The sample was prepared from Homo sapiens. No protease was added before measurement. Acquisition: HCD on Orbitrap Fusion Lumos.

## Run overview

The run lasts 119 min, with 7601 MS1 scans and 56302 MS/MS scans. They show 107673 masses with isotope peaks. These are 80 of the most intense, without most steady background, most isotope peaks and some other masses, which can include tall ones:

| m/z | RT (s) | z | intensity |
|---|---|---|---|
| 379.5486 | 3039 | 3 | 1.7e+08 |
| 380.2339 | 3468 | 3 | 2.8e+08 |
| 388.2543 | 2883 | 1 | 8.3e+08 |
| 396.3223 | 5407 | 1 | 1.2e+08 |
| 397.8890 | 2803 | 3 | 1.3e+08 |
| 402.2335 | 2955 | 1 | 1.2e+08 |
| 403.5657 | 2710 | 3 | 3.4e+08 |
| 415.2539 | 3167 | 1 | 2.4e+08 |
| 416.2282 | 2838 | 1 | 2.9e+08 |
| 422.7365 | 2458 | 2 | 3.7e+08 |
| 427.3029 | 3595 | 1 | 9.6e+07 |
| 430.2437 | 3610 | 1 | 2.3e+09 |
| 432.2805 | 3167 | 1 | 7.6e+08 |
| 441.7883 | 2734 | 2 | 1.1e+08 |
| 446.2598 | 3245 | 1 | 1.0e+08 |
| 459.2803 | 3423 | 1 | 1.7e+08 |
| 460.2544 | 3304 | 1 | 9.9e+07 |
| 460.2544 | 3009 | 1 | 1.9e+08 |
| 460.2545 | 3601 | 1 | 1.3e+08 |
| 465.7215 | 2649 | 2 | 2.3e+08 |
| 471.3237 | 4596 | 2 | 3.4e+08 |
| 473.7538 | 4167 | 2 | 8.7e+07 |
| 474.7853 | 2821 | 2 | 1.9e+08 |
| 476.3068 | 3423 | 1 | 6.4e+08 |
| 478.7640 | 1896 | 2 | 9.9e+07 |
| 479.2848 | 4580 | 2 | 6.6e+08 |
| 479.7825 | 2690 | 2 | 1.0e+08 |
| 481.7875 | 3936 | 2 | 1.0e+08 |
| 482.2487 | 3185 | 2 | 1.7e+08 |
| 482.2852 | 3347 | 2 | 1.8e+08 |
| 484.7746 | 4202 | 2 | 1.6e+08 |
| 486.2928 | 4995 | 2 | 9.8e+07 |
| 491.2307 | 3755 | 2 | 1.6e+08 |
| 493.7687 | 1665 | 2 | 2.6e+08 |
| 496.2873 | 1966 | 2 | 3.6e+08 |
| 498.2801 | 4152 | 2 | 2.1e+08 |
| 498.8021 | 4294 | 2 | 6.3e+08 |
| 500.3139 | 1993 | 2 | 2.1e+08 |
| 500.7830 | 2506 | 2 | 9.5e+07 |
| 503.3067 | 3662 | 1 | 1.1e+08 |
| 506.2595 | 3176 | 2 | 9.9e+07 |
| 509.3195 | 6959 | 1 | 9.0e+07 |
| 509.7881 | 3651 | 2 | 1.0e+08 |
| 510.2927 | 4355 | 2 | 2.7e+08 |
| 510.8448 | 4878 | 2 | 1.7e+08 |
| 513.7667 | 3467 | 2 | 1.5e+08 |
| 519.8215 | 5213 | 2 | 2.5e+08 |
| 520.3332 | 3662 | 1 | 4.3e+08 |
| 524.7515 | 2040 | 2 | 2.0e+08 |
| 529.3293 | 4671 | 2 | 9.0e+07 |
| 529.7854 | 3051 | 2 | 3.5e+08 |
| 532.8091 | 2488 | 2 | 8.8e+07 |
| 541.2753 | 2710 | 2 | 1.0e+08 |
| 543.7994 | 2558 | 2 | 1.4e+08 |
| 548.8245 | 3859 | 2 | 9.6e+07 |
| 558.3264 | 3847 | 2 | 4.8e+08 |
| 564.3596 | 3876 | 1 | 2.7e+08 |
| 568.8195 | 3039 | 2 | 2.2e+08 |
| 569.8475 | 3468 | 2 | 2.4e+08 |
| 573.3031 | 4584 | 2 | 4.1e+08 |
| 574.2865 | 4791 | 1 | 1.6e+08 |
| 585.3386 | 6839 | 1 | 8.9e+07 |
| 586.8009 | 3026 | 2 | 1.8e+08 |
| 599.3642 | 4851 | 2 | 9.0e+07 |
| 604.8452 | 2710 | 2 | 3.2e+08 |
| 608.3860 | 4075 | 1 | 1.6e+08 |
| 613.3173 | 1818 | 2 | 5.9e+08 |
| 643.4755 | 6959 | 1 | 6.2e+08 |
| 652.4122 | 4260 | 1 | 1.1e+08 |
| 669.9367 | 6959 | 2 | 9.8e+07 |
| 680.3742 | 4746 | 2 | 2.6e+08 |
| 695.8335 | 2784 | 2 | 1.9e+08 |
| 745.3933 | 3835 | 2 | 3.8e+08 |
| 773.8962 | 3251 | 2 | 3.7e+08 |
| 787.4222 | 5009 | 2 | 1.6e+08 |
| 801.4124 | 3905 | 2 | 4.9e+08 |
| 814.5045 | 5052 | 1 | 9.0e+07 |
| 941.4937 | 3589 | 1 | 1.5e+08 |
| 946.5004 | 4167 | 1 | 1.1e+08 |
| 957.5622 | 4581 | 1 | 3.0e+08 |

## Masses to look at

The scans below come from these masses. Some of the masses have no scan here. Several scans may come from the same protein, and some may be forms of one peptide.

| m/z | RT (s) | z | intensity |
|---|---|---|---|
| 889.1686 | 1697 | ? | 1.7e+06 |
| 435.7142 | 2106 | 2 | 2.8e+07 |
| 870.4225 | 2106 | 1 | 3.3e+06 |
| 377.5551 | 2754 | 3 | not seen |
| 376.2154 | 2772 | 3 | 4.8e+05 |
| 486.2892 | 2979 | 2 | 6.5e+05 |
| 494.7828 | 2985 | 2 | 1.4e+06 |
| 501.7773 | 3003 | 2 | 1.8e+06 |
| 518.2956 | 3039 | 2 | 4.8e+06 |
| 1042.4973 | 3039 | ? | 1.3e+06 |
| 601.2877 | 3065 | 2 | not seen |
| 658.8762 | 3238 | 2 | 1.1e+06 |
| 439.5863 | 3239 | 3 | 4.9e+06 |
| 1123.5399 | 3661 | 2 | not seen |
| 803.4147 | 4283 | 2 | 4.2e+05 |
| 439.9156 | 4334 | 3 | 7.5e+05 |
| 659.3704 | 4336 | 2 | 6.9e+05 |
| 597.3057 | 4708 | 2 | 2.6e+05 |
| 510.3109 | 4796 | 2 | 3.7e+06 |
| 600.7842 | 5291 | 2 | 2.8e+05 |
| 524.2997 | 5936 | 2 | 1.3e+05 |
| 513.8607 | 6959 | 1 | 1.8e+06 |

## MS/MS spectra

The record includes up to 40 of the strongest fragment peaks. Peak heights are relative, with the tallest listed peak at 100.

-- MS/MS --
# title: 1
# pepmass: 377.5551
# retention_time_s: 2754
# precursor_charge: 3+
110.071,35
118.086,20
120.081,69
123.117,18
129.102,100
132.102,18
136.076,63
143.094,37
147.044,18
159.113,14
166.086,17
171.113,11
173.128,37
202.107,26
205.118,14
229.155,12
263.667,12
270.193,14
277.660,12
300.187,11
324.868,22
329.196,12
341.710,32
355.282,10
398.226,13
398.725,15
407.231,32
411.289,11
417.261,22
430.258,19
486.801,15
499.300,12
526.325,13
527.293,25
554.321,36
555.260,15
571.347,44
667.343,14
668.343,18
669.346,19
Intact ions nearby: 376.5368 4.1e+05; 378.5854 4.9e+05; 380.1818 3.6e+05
Peak annotations:
118.086,y1 +V
205.118,y2 +S
270.193,b2 +RL
417.261,b3 +F
554.321,b4 +H
277.660,b4++
341.710,b5++ +K
407.231,b6++ +M
398.226,b6-H2O++
526.325,a4
110.071,Imm-H
120.081,Imm-F
Likeliest peptide: RLFHKMLSV (99%)
Source protein: 7-alpha-hydroxycholest-4-en-3-one 12-alpha-hydroxylase (CYP8B1, Q9UNU6)

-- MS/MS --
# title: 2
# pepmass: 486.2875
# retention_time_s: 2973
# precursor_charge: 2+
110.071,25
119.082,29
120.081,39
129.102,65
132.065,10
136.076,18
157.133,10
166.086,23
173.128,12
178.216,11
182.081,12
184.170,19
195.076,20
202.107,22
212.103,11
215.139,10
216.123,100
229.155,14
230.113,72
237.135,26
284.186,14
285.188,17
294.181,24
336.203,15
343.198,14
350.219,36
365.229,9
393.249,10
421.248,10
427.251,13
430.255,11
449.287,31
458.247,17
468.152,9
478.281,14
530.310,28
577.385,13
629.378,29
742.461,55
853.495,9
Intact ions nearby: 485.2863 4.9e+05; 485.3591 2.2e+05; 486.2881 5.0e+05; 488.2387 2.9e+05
Peak annotations:
166.086,y1 +F
294.181,y2 +K
393.249,y3 +V
530.310,y4 +H
629.378,y5 +V
742.461,y6 +I
230.113,b2 +TQ
343.198,b3 +I
853.495,y7-NH3
427.251,y7-NH3++
212.103,b2-H2O
336.203,internal VHV
350.219,internal IVH
365.229,internal HVK
449.287,internal IVHV
478.281,internal QIVH
110.071,Imm-H
120.081,Imm-F
Likeliest peptide: TQIVHVKF (99%)
Source protein: Protein sel-1 homolog 3 (SEL1L3, Q68CR1)

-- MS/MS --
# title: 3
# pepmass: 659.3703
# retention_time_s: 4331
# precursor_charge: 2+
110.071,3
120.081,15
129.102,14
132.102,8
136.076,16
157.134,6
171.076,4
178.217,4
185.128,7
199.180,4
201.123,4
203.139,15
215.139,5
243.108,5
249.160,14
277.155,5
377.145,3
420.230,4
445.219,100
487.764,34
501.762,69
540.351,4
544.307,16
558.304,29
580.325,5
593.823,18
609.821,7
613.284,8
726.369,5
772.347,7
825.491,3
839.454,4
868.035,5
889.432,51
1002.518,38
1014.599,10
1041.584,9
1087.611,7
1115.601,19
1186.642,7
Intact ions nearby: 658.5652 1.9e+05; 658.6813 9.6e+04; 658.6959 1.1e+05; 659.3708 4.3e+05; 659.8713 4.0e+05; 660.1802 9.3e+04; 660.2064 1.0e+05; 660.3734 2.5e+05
Peak annotations:
132.102,y1 +L
203.139,y2 +A
1041.584,y9
277.155,b2 +YL
580.325,b4 +FR
889.432,b7 +HGD
445.219,b7++
1002.518,b8 +I
501.762,b8++
1115.601,b9 +L
558.304,b9++
1186.642,b10 +A
593.823,b10++
185.128,y2-H2O
249.160,a2
1087.611,a9
110.071,Imm-H
120.081,Imm-F
136.076,Imm-Y
Likeliest peptide: YLFRHGDILAL (99%)
Source protein: 7-alpha-hydroxycholest-4-en-3-one 12-alpha-hydroxylase (CYP8B1, Q9UNU6)

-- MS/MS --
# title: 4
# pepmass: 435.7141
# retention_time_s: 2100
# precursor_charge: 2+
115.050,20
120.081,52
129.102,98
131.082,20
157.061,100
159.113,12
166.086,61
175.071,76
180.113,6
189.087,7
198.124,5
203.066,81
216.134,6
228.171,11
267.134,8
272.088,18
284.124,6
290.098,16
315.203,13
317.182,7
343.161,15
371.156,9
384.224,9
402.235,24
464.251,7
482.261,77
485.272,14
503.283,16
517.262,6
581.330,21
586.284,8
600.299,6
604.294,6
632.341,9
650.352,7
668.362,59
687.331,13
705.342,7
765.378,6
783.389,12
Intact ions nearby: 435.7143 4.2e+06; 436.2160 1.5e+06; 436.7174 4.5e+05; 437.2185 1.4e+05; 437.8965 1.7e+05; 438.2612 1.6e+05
Peak annotations:
166.086,y1 +F
267.134,y2 +T
482.261,y4 +KS
581.330,y5 +V
668.362,y6 +S
783.389,y7 +D
203.066,b2 +SD
290.098,b3 +S
517.262,b5 +VK
604.294,b6 +S
705.342,b7 +T
464.251,y4-H2O
650.352,y6-H2O
765.378,y7-H2O
272.088,b3-H2O
371.156,b4-H2O
586.284,b6-H2O
687.331,b7-H2O
175.071,a2
189.087,internal ST
198.124,internal KS-H2O
216.134,internal KS
228.171,internal VK
315.203,internal SVK
317.182,internal KST
402.235,internal SVKS
120.081,Imm-F
Likeliest peptide: SDSVKSTF (99%)
Source protein: Cell cycle progression protein 1 (CCPG1, Q9ULG6)

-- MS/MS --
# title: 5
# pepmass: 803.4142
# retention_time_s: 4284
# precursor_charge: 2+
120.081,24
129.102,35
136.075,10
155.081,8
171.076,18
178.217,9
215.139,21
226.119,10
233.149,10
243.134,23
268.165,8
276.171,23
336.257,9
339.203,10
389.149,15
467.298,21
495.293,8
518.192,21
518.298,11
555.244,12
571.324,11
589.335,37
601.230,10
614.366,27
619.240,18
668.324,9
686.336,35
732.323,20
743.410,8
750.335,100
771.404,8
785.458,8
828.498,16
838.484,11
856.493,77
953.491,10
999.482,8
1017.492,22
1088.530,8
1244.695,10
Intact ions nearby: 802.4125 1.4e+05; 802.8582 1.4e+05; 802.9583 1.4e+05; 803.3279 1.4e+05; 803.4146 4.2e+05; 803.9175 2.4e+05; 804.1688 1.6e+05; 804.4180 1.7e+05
Peak annotations:
233.149,y2 +TL
750.335,y7
1017.492,y10 +PGI
1088.530,y11 +A
243.134,b2 +LE
518.298,b4 +FK
589.335,b5 +A
743.410,b7 +PG
856.493,b8 +I
686.336,y7-CH4SO
732.323,y7-H2O
953.491,y10-CH4SO
999.482,y10-H2O
571.324,b5-H2O
838.484,b8-H2O
215.139,a2
828.498,a8
155.081,internal PG
226.119,internal APG
268.165,internal PGI
276.171,internal FK
339.203,internal APGI
389.149,internal PSGM(ox)
518.192,internal PSGM(ox)E
619.240,internal PSGM(ox)ET
120.081,Imm-F
Likeliest peptide: LEFKAPGIPSGM(ox)ETL (90%)
Source protein: Sulfotransferase 1A1 (SULT1A1, P50225)

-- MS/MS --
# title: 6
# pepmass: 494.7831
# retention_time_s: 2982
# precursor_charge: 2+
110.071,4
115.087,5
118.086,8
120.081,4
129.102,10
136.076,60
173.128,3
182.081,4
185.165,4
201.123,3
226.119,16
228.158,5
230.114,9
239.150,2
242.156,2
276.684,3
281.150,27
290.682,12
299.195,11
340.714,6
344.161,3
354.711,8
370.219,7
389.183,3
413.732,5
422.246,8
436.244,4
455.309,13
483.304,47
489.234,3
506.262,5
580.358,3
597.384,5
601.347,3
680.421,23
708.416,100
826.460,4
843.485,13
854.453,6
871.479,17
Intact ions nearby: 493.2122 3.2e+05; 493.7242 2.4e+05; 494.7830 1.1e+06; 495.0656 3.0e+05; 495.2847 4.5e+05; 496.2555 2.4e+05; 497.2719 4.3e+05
Peak annotations:
118.086,y1 +V
281.150,y2 +Y
506.262,y4 +PQ
370.219,b3 +VRN
483.304,b4 +L
242.156,b4++
580.358,b5 +P
290.682,b5++
708.416,b6 +Q
354.711,b6++
871.479,b7 +Y
436.244,b7++
489.234,y4-NH3
239.150,b2-NH3
854.453,b7-NH3
455.309,a4
680.421,a6
843.485,a7
226.119,internal PQ
389.183,internal PQY
136.076,Imm-Y
Likeliest peptide: VRNLPQYV (99%)
Source protein: Non-POU domain-containing octamer-binding protein (NONO, Q15233)

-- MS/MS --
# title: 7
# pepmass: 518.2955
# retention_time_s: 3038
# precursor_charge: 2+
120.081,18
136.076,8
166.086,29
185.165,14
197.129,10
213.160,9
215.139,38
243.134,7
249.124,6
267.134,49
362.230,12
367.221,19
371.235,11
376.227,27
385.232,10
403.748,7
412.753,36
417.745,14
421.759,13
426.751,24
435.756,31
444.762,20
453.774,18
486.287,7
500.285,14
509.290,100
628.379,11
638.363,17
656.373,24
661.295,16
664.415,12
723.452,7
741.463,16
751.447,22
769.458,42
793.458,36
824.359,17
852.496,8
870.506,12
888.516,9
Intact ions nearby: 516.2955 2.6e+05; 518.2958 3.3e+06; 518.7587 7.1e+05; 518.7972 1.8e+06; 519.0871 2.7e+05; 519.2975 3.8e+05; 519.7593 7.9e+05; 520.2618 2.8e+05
Peak annotations:
166.086,y1 +F
267.134,y2 +T
664.415,y5 +RKL
793.458,y6 +E
453.774,y7++ +L
243.134,b2 +EL
656.373,b5 +ERK
769.458,b6 +L
385.232,b6++
870.506,b7 +T
435.756,b7++
249.124,y2-H2O
638.363,b5-H2O
751.447,b6-H2O
376.227,b6-H2O++
852.496,b7-H2O
426.751,b7-H2O++
215.139,a2
628.379,a5
741.463,a6
509.290,prec-H2O++
120.081,Imm-F
Likeliest peptide: ELERKLTF (99%)
Source protein: Cell cycle progression protein 1 (CCPG1, Q9ULG6)

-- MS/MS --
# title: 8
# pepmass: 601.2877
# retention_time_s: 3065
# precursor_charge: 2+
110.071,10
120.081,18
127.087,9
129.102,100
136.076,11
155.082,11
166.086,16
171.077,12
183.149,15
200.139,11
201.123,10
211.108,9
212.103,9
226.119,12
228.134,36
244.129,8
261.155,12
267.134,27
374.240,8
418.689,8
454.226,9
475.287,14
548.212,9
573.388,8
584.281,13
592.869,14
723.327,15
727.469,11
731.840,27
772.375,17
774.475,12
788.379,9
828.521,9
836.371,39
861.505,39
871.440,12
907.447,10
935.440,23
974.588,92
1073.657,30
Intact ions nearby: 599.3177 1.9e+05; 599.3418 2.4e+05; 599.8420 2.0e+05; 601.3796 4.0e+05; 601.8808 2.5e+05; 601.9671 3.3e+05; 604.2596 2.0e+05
Peak annotations:
166.086,y1 +F
267.134,y2 +T
836.371,b7
418.689,b7++
935.440,b8 +V
772.375,b7-CH4SO
871.440,b8-CH4SO
907.447,a8
120.081,Imm-F
Likeliest peptide: FM(ox)RQAGEVTF (90%)
Source protein: Serine/arginine-rich splicing factor 5 (SRSF5, Q13243)
Further peaks fit a co-eluting peptide: KVLSSLVTLNK/2 at m/z 601.38, with y2 261.155, y3 374.240, y4 475.287, b7 727.469, y7 774.475, b8 828.521, y8 861.505, y9 974.588, y10 1073.657

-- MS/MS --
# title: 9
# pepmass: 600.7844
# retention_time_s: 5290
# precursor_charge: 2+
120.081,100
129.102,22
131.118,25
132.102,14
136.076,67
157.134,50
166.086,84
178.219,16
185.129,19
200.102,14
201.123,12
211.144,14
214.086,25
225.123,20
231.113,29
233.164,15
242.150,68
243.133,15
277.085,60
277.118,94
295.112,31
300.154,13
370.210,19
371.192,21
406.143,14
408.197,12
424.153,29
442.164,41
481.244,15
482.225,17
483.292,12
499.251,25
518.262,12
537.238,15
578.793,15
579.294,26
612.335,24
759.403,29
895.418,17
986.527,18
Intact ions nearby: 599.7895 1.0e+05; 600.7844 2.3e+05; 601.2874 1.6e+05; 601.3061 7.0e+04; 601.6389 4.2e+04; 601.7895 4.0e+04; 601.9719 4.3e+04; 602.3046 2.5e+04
Peak annotations:
166.086,y1 +F
442.164,y3 +M(ox)E
242.150,b2 +LQ
370.210,b4 +AG
499.251,b5 +E
612.335,b6 +L
759.403,b7 +F
277.118,y2-H2O
424.153,y3-H2O
895.418,y8-CH4SO
225.123,b2-NH3
481.244,b5-H2O
482.225,b5-NH3
200.102,internal QA
243.133,internal EL
277.085,internal M(ox)E
295.112,internal FM(ox)
300.154,internal GEL
371.192,internal AGEL
408.197,internal LFM(ox)
537.238,internal ELFM(ox)
120.081,Imm-F
Likeliest peptide: LQAGELFM(ox)EF (99%)
Source protein: 7-alpha-hydroxycholest-4-en-3-one 12-alpha-hydroxylase (CYP8B1, Q9UNU6)

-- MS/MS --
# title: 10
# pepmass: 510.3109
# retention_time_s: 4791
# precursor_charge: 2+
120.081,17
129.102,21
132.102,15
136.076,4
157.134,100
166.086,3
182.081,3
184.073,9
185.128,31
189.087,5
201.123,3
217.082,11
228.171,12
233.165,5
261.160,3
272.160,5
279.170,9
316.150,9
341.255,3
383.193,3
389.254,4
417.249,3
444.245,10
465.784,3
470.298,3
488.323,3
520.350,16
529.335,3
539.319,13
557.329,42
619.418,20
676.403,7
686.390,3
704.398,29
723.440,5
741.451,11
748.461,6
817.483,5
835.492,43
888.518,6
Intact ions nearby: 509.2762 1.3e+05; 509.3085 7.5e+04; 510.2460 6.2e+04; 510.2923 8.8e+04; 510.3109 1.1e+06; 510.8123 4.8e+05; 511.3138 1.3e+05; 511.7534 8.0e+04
Peak annotations:
132.102,y1 +I
279.170,y2 +F
520.350,y4 +KL
619.418,y5 +V
748.461,y6 +E
835.492,y7 +S
185.128,b2 +AL
272.160,b3 +S
741.451,b7
888.518,b8 +F
261.160,y2-H2O
817.483,y7-H2O
465.784,y8-H2O++
383.193,b4-H2O
723.440,b7-H2O
157.134,a2
189.087,internal SE-CO
201.123,internal LS
217.082,internal SE
228.171,internal VK
316.150,internal SEV
341.255,internal VKL
389.254,internal KLF
444.245,internal SEVK
470.298,internal EVKL
488.323,internal VKLF
120.081,Imm-F
Likeliest peptide: ALSEVKLFI (99%)
Source protein: 7-alpha-hydroxycholest-4-en-3-one 12-alpha-hydroxylase (CYP8B1, Q9UNU6)

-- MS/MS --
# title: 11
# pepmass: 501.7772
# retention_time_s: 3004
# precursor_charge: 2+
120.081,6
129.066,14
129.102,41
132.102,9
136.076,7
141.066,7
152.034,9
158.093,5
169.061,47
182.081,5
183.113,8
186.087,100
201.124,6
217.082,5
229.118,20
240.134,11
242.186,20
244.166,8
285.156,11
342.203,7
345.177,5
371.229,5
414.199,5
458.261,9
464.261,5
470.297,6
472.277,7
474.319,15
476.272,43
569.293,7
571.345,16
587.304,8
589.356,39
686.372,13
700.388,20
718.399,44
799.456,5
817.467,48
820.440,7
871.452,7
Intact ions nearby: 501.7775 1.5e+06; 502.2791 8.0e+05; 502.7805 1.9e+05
Peak annotations:
132.102,y1 +L
476.272,y4 +KTD
589.356,y5 +I
718.399,y6 +E
817.467,y7 +V
186.087,b2 +GQ
285.156,b3 +V
414.199,b4 +E
871.452,b8
229.118,y2-H2O
458.261,y4-H2O
571.345,y5-H2O
700.388,y6-H2O
799.456,y7-H2O
464.261,y8-H2O++
169.061,b2-NH3
158.093,a2
217.082,internal TD
242.186,internal IK
342.203,internal VEI
345.177,internal KTD
371.229,internal EIK
470.297,internal VEIK
472.277,internal EIKT
Likeliest peptide: GQVEIKTDL (99%)
Source protein: C4b-binding protein alpha chain (C4BPA, P04003)

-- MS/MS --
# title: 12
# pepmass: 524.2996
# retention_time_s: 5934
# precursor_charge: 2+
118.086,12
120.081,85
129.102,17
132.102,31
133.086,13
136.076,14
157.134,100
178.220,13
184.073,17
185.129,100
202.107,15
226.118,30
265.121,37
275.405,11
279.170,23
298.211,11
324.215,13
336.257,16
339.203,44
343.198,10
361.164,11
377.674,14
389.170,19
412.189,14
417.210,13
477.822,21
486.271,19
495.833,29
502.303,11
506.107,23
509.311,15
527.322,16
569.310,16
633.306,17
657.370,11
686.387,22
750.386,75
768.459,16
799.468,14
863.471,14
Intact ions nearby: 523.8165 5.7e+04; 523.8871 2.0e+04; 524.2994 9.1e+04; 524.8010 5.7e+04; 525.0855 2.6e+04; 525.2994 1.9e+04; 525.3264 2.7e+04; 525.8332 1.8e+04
Peak annotations:
118.086,y1 +V
265.121,y2 +M(ox)
412.189,y3 +F
750.386,y6 +PQL
863.471,y7 +L
185.129,b2 +AI
298.211,b3 +L
686.387,y6-CH4SO
799.468,y7-CH4SO
157.134,a2
226.118,internal PQ
339.203,internal LPQ
486.271,internal PQLF
633.306,internal PQLFM(ox)
120.081,Imm-F
Likeliest peptide: AILPQLFM(ox)V (99%)
Source protein: ER lumen protein-retaining receptor 1 (KDELR1, P24390)

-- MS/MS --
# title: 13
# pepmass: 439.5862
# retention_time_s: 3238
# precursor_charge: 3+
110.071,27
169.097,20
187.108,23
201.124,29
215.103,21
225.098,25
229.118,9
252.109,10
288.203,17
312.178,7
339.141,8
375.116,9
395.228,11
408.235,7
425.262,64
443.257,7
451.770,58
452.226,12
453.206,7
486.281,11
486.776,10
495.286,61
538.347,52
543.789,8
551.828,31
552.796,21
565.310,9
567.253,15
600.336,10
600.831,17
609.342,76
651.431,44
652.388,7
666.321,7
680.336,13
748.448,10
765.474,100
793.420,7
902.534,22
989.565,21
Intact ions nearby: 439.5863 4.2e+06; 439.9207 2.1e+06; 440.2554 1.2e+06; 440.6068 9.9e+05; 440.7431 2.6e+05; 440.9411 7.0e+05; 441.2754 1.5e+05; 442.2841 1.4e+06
Peak annotations:
288.203,y2 +RL
425.262,y3 +H
538.347,y4 +I
651.431,y5 +L
765.474,y6 +N
902.534,y7 +H
451.770,y7++
989.565,y8 +S
495.286,y8++
551.828,y9++ +L
609.342,y10++ +D
215.103,b2 +VD
666.321,b6
408.235,y3-NH3
748.448,y6-NH3
443.257,y7-NH3++
486.281,y8-H2O++
486.776,y8-NH3++
600.336,y10-H2O++
600.831,y10-NH3++
187.108,a2
201.124,internal LS
225.098,internal SH
229.118,internal DL
252.109,internal HN
339.141,internal SHN
452.226,internal LSHN
110.071,Imm-H
Likeliest peptide: VDLSHNLIHRL (99%)
Source protein: Tsukushi (TSKU, Q8WUA8)

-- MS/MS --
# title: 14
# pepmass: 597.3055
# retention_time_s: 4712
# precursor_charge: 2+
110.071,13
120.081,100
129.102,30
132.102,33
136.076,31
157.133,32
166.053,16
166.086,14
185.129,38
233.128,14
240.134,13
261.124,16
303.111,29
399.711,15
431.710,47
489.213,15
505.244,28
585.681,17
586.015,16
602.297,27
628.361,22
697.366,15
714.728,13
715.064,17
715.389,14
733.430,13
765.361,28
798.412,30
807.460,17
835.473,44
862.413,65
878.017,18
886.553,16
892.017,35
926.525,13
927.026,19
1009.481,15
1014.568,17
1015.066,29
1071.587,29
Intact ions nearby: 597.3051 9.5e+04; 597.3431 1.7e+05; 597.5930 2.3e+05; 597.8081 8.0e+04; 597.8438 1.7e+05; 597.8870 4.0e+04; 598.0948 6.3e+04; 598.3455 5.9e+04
Peak annotations:
166.053,y1 +M(ox)
303.111,y2 +H
489.213,y4 +SV
602.297,y5 +L
765.361,y6 +Y
862.413,y7 +P
431.710,y7++
1009.481,y8 +F
505.244,y8++
185.129,b2 +AL
798.412,y7-CH4SO
399.711,y7-CH4SO++
157.133,a2
233.128,internal PY-CO
261.124,internal PY
697.366,internal PYLSVH
110.071,Imm-H
120.081,Imm-F
136.076,Imm-Y
Likeliest peptide: ALFPYLSVHM(ox) (99%)
Source protein: 7-alpha-hydroxycholest-4-en-3-one 12-alpha-hydroxylase (CYP8B1, Q9UNU6)

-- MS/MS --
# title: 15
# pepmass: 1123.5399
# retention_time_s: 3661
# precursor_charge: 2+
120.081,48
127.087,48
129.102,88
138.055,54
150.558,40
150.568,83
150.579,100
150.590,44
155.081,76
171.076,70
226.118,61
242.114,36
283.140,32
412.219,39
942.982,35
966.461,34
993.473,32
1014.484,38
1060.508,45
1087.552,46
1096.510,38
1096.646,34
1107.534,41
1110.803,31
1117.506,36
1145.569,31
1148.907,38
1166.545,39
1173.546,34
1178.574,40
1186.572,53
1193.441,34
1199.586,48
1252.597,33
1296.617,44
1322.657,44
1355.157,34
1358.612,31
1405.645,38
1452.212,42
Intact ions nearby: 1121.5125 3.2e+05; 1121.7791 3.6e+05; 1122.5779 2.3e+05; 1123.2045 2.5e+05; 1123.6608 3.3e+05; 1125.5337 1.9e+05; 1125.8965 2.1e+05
Peak annotations: no assignments
Likeliest peptide: unknown

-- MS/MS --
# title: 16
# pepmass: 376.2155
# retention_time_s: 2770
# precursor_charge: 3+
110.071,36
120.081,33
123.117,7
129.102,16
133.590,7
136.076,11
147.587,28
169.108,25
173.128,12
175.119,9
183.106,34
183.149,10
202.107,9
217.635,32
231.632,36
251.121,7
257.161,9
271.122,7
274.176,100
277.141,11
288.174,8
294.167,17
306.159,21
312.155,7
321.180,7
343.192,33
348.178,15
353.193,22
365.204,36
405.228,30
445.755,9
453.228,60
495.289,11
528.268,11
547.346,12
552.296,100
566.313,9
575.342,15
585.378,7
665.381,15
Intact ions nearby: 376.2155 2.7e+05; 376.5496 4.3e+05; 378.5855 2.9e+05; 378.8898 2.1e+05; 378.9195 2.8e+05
Peak annotations:
405.228,y3 +MRV
552.296,y4 +F
665.381,y5 +I
495.289,y8++ +RAP
294.167,b2 +HR
147.587,b2++
365.204,b3 +A
183.106,b3++
231.632,b4++ +P
575.342,b5 +I
288.174,b5++
257.161,y2-NH3
277.141,b2-NH3
348.178,b3-NH3
353.193,b6-NH3++
547.346,a5
110.071,Imm-H
120.081,Imm-F
Likeliest peptide: HRAPIFMRV (99%)
Source protein: Sulfotransferase 1A1 (SULT1A1, P50225) (or a close relative)

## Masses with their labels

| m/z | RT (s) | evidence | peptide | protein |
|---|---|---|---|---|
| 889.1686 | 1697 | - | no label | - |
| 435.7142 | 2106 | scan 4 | SDSVKSTF | CCPG1 |
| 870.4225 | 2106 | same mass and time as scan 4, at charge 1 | SDSVKSTF | CCPG1 |
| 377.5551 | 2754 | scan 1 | RLFHKMLSV | CYP8B1 |
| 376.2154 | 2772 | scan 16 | HRAPIFMRV | SULT1A1 (or a close relative) |
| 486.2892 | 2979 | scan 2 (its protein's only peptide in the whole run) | TQIVHVKF | SEL1L3 (rests on one peptide) |
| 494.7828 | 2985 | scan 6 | VRNLPQYV | NONO |
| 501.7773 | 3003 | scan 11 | GQVEIKTDL | C4BPA |
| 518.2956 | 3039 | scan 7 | ELERKLTF | CCPG1 |
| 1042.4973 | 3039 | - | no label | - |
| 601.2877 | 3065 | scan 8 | FM(ox)RQAGEVTF | SRSF5 |
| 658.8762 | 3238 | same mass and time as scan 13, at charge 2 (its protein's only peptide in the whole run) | VDLSHNLIHRL | TSKU (rests on one peptide) |
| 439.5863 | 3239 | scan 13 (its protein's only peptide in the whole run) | VDLSHNLIHRL | TSKU (rests on one peptide) |
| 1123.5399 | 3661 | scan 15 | no label | - |
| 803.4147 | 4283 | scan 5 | LEFKAPGIPSGM(ox)ETL | SULT1A1 |
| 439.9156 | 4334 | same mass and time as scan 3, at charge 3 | YLFRHGDILAL | CYP8B1 |
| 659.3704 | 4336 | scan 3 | YLFRHGDILAL | CYP8B1 |
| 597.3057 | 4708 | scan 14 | ALFPYLSVHM(ox) | CYP8B1 |
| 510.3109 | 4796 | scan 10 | ALSEVKLFI | CYP8B1 |
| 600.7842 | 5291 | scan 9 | LQAGELFM(ox)EF | CYP8B1 |
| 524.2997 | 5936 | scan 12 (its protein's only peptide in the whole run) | AILPQLFM(ox)V | KDELR1 (rests on one peptide) |
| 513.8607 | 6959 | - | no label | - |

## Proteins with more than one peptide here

- Scans 1, 3, 9, 10 and 14: 5 peptides of 7-alpha-hydroxycholest-4-en-3-one 12-alpha-hydroxylase (CYP8B1, Q9UNU6). These scans cover residues 197-206, 234-242, 374-392 and 446-454 of its 501 residues.
- Scans 4 and 7: 2 peptides of Cell cycle progression protein 1 (CCPG1, Q9ULG6). These scans cover residues 433-440 and 526-533 of its 757 residues.
- Scans 5 and 16: 2 peptides of Sulfotransferase 1A1 (SULT1A1, P50225). These scans cover residues 71-79 and 82-96 of its 295 residues. 1 of the peptides could also come from a close relative.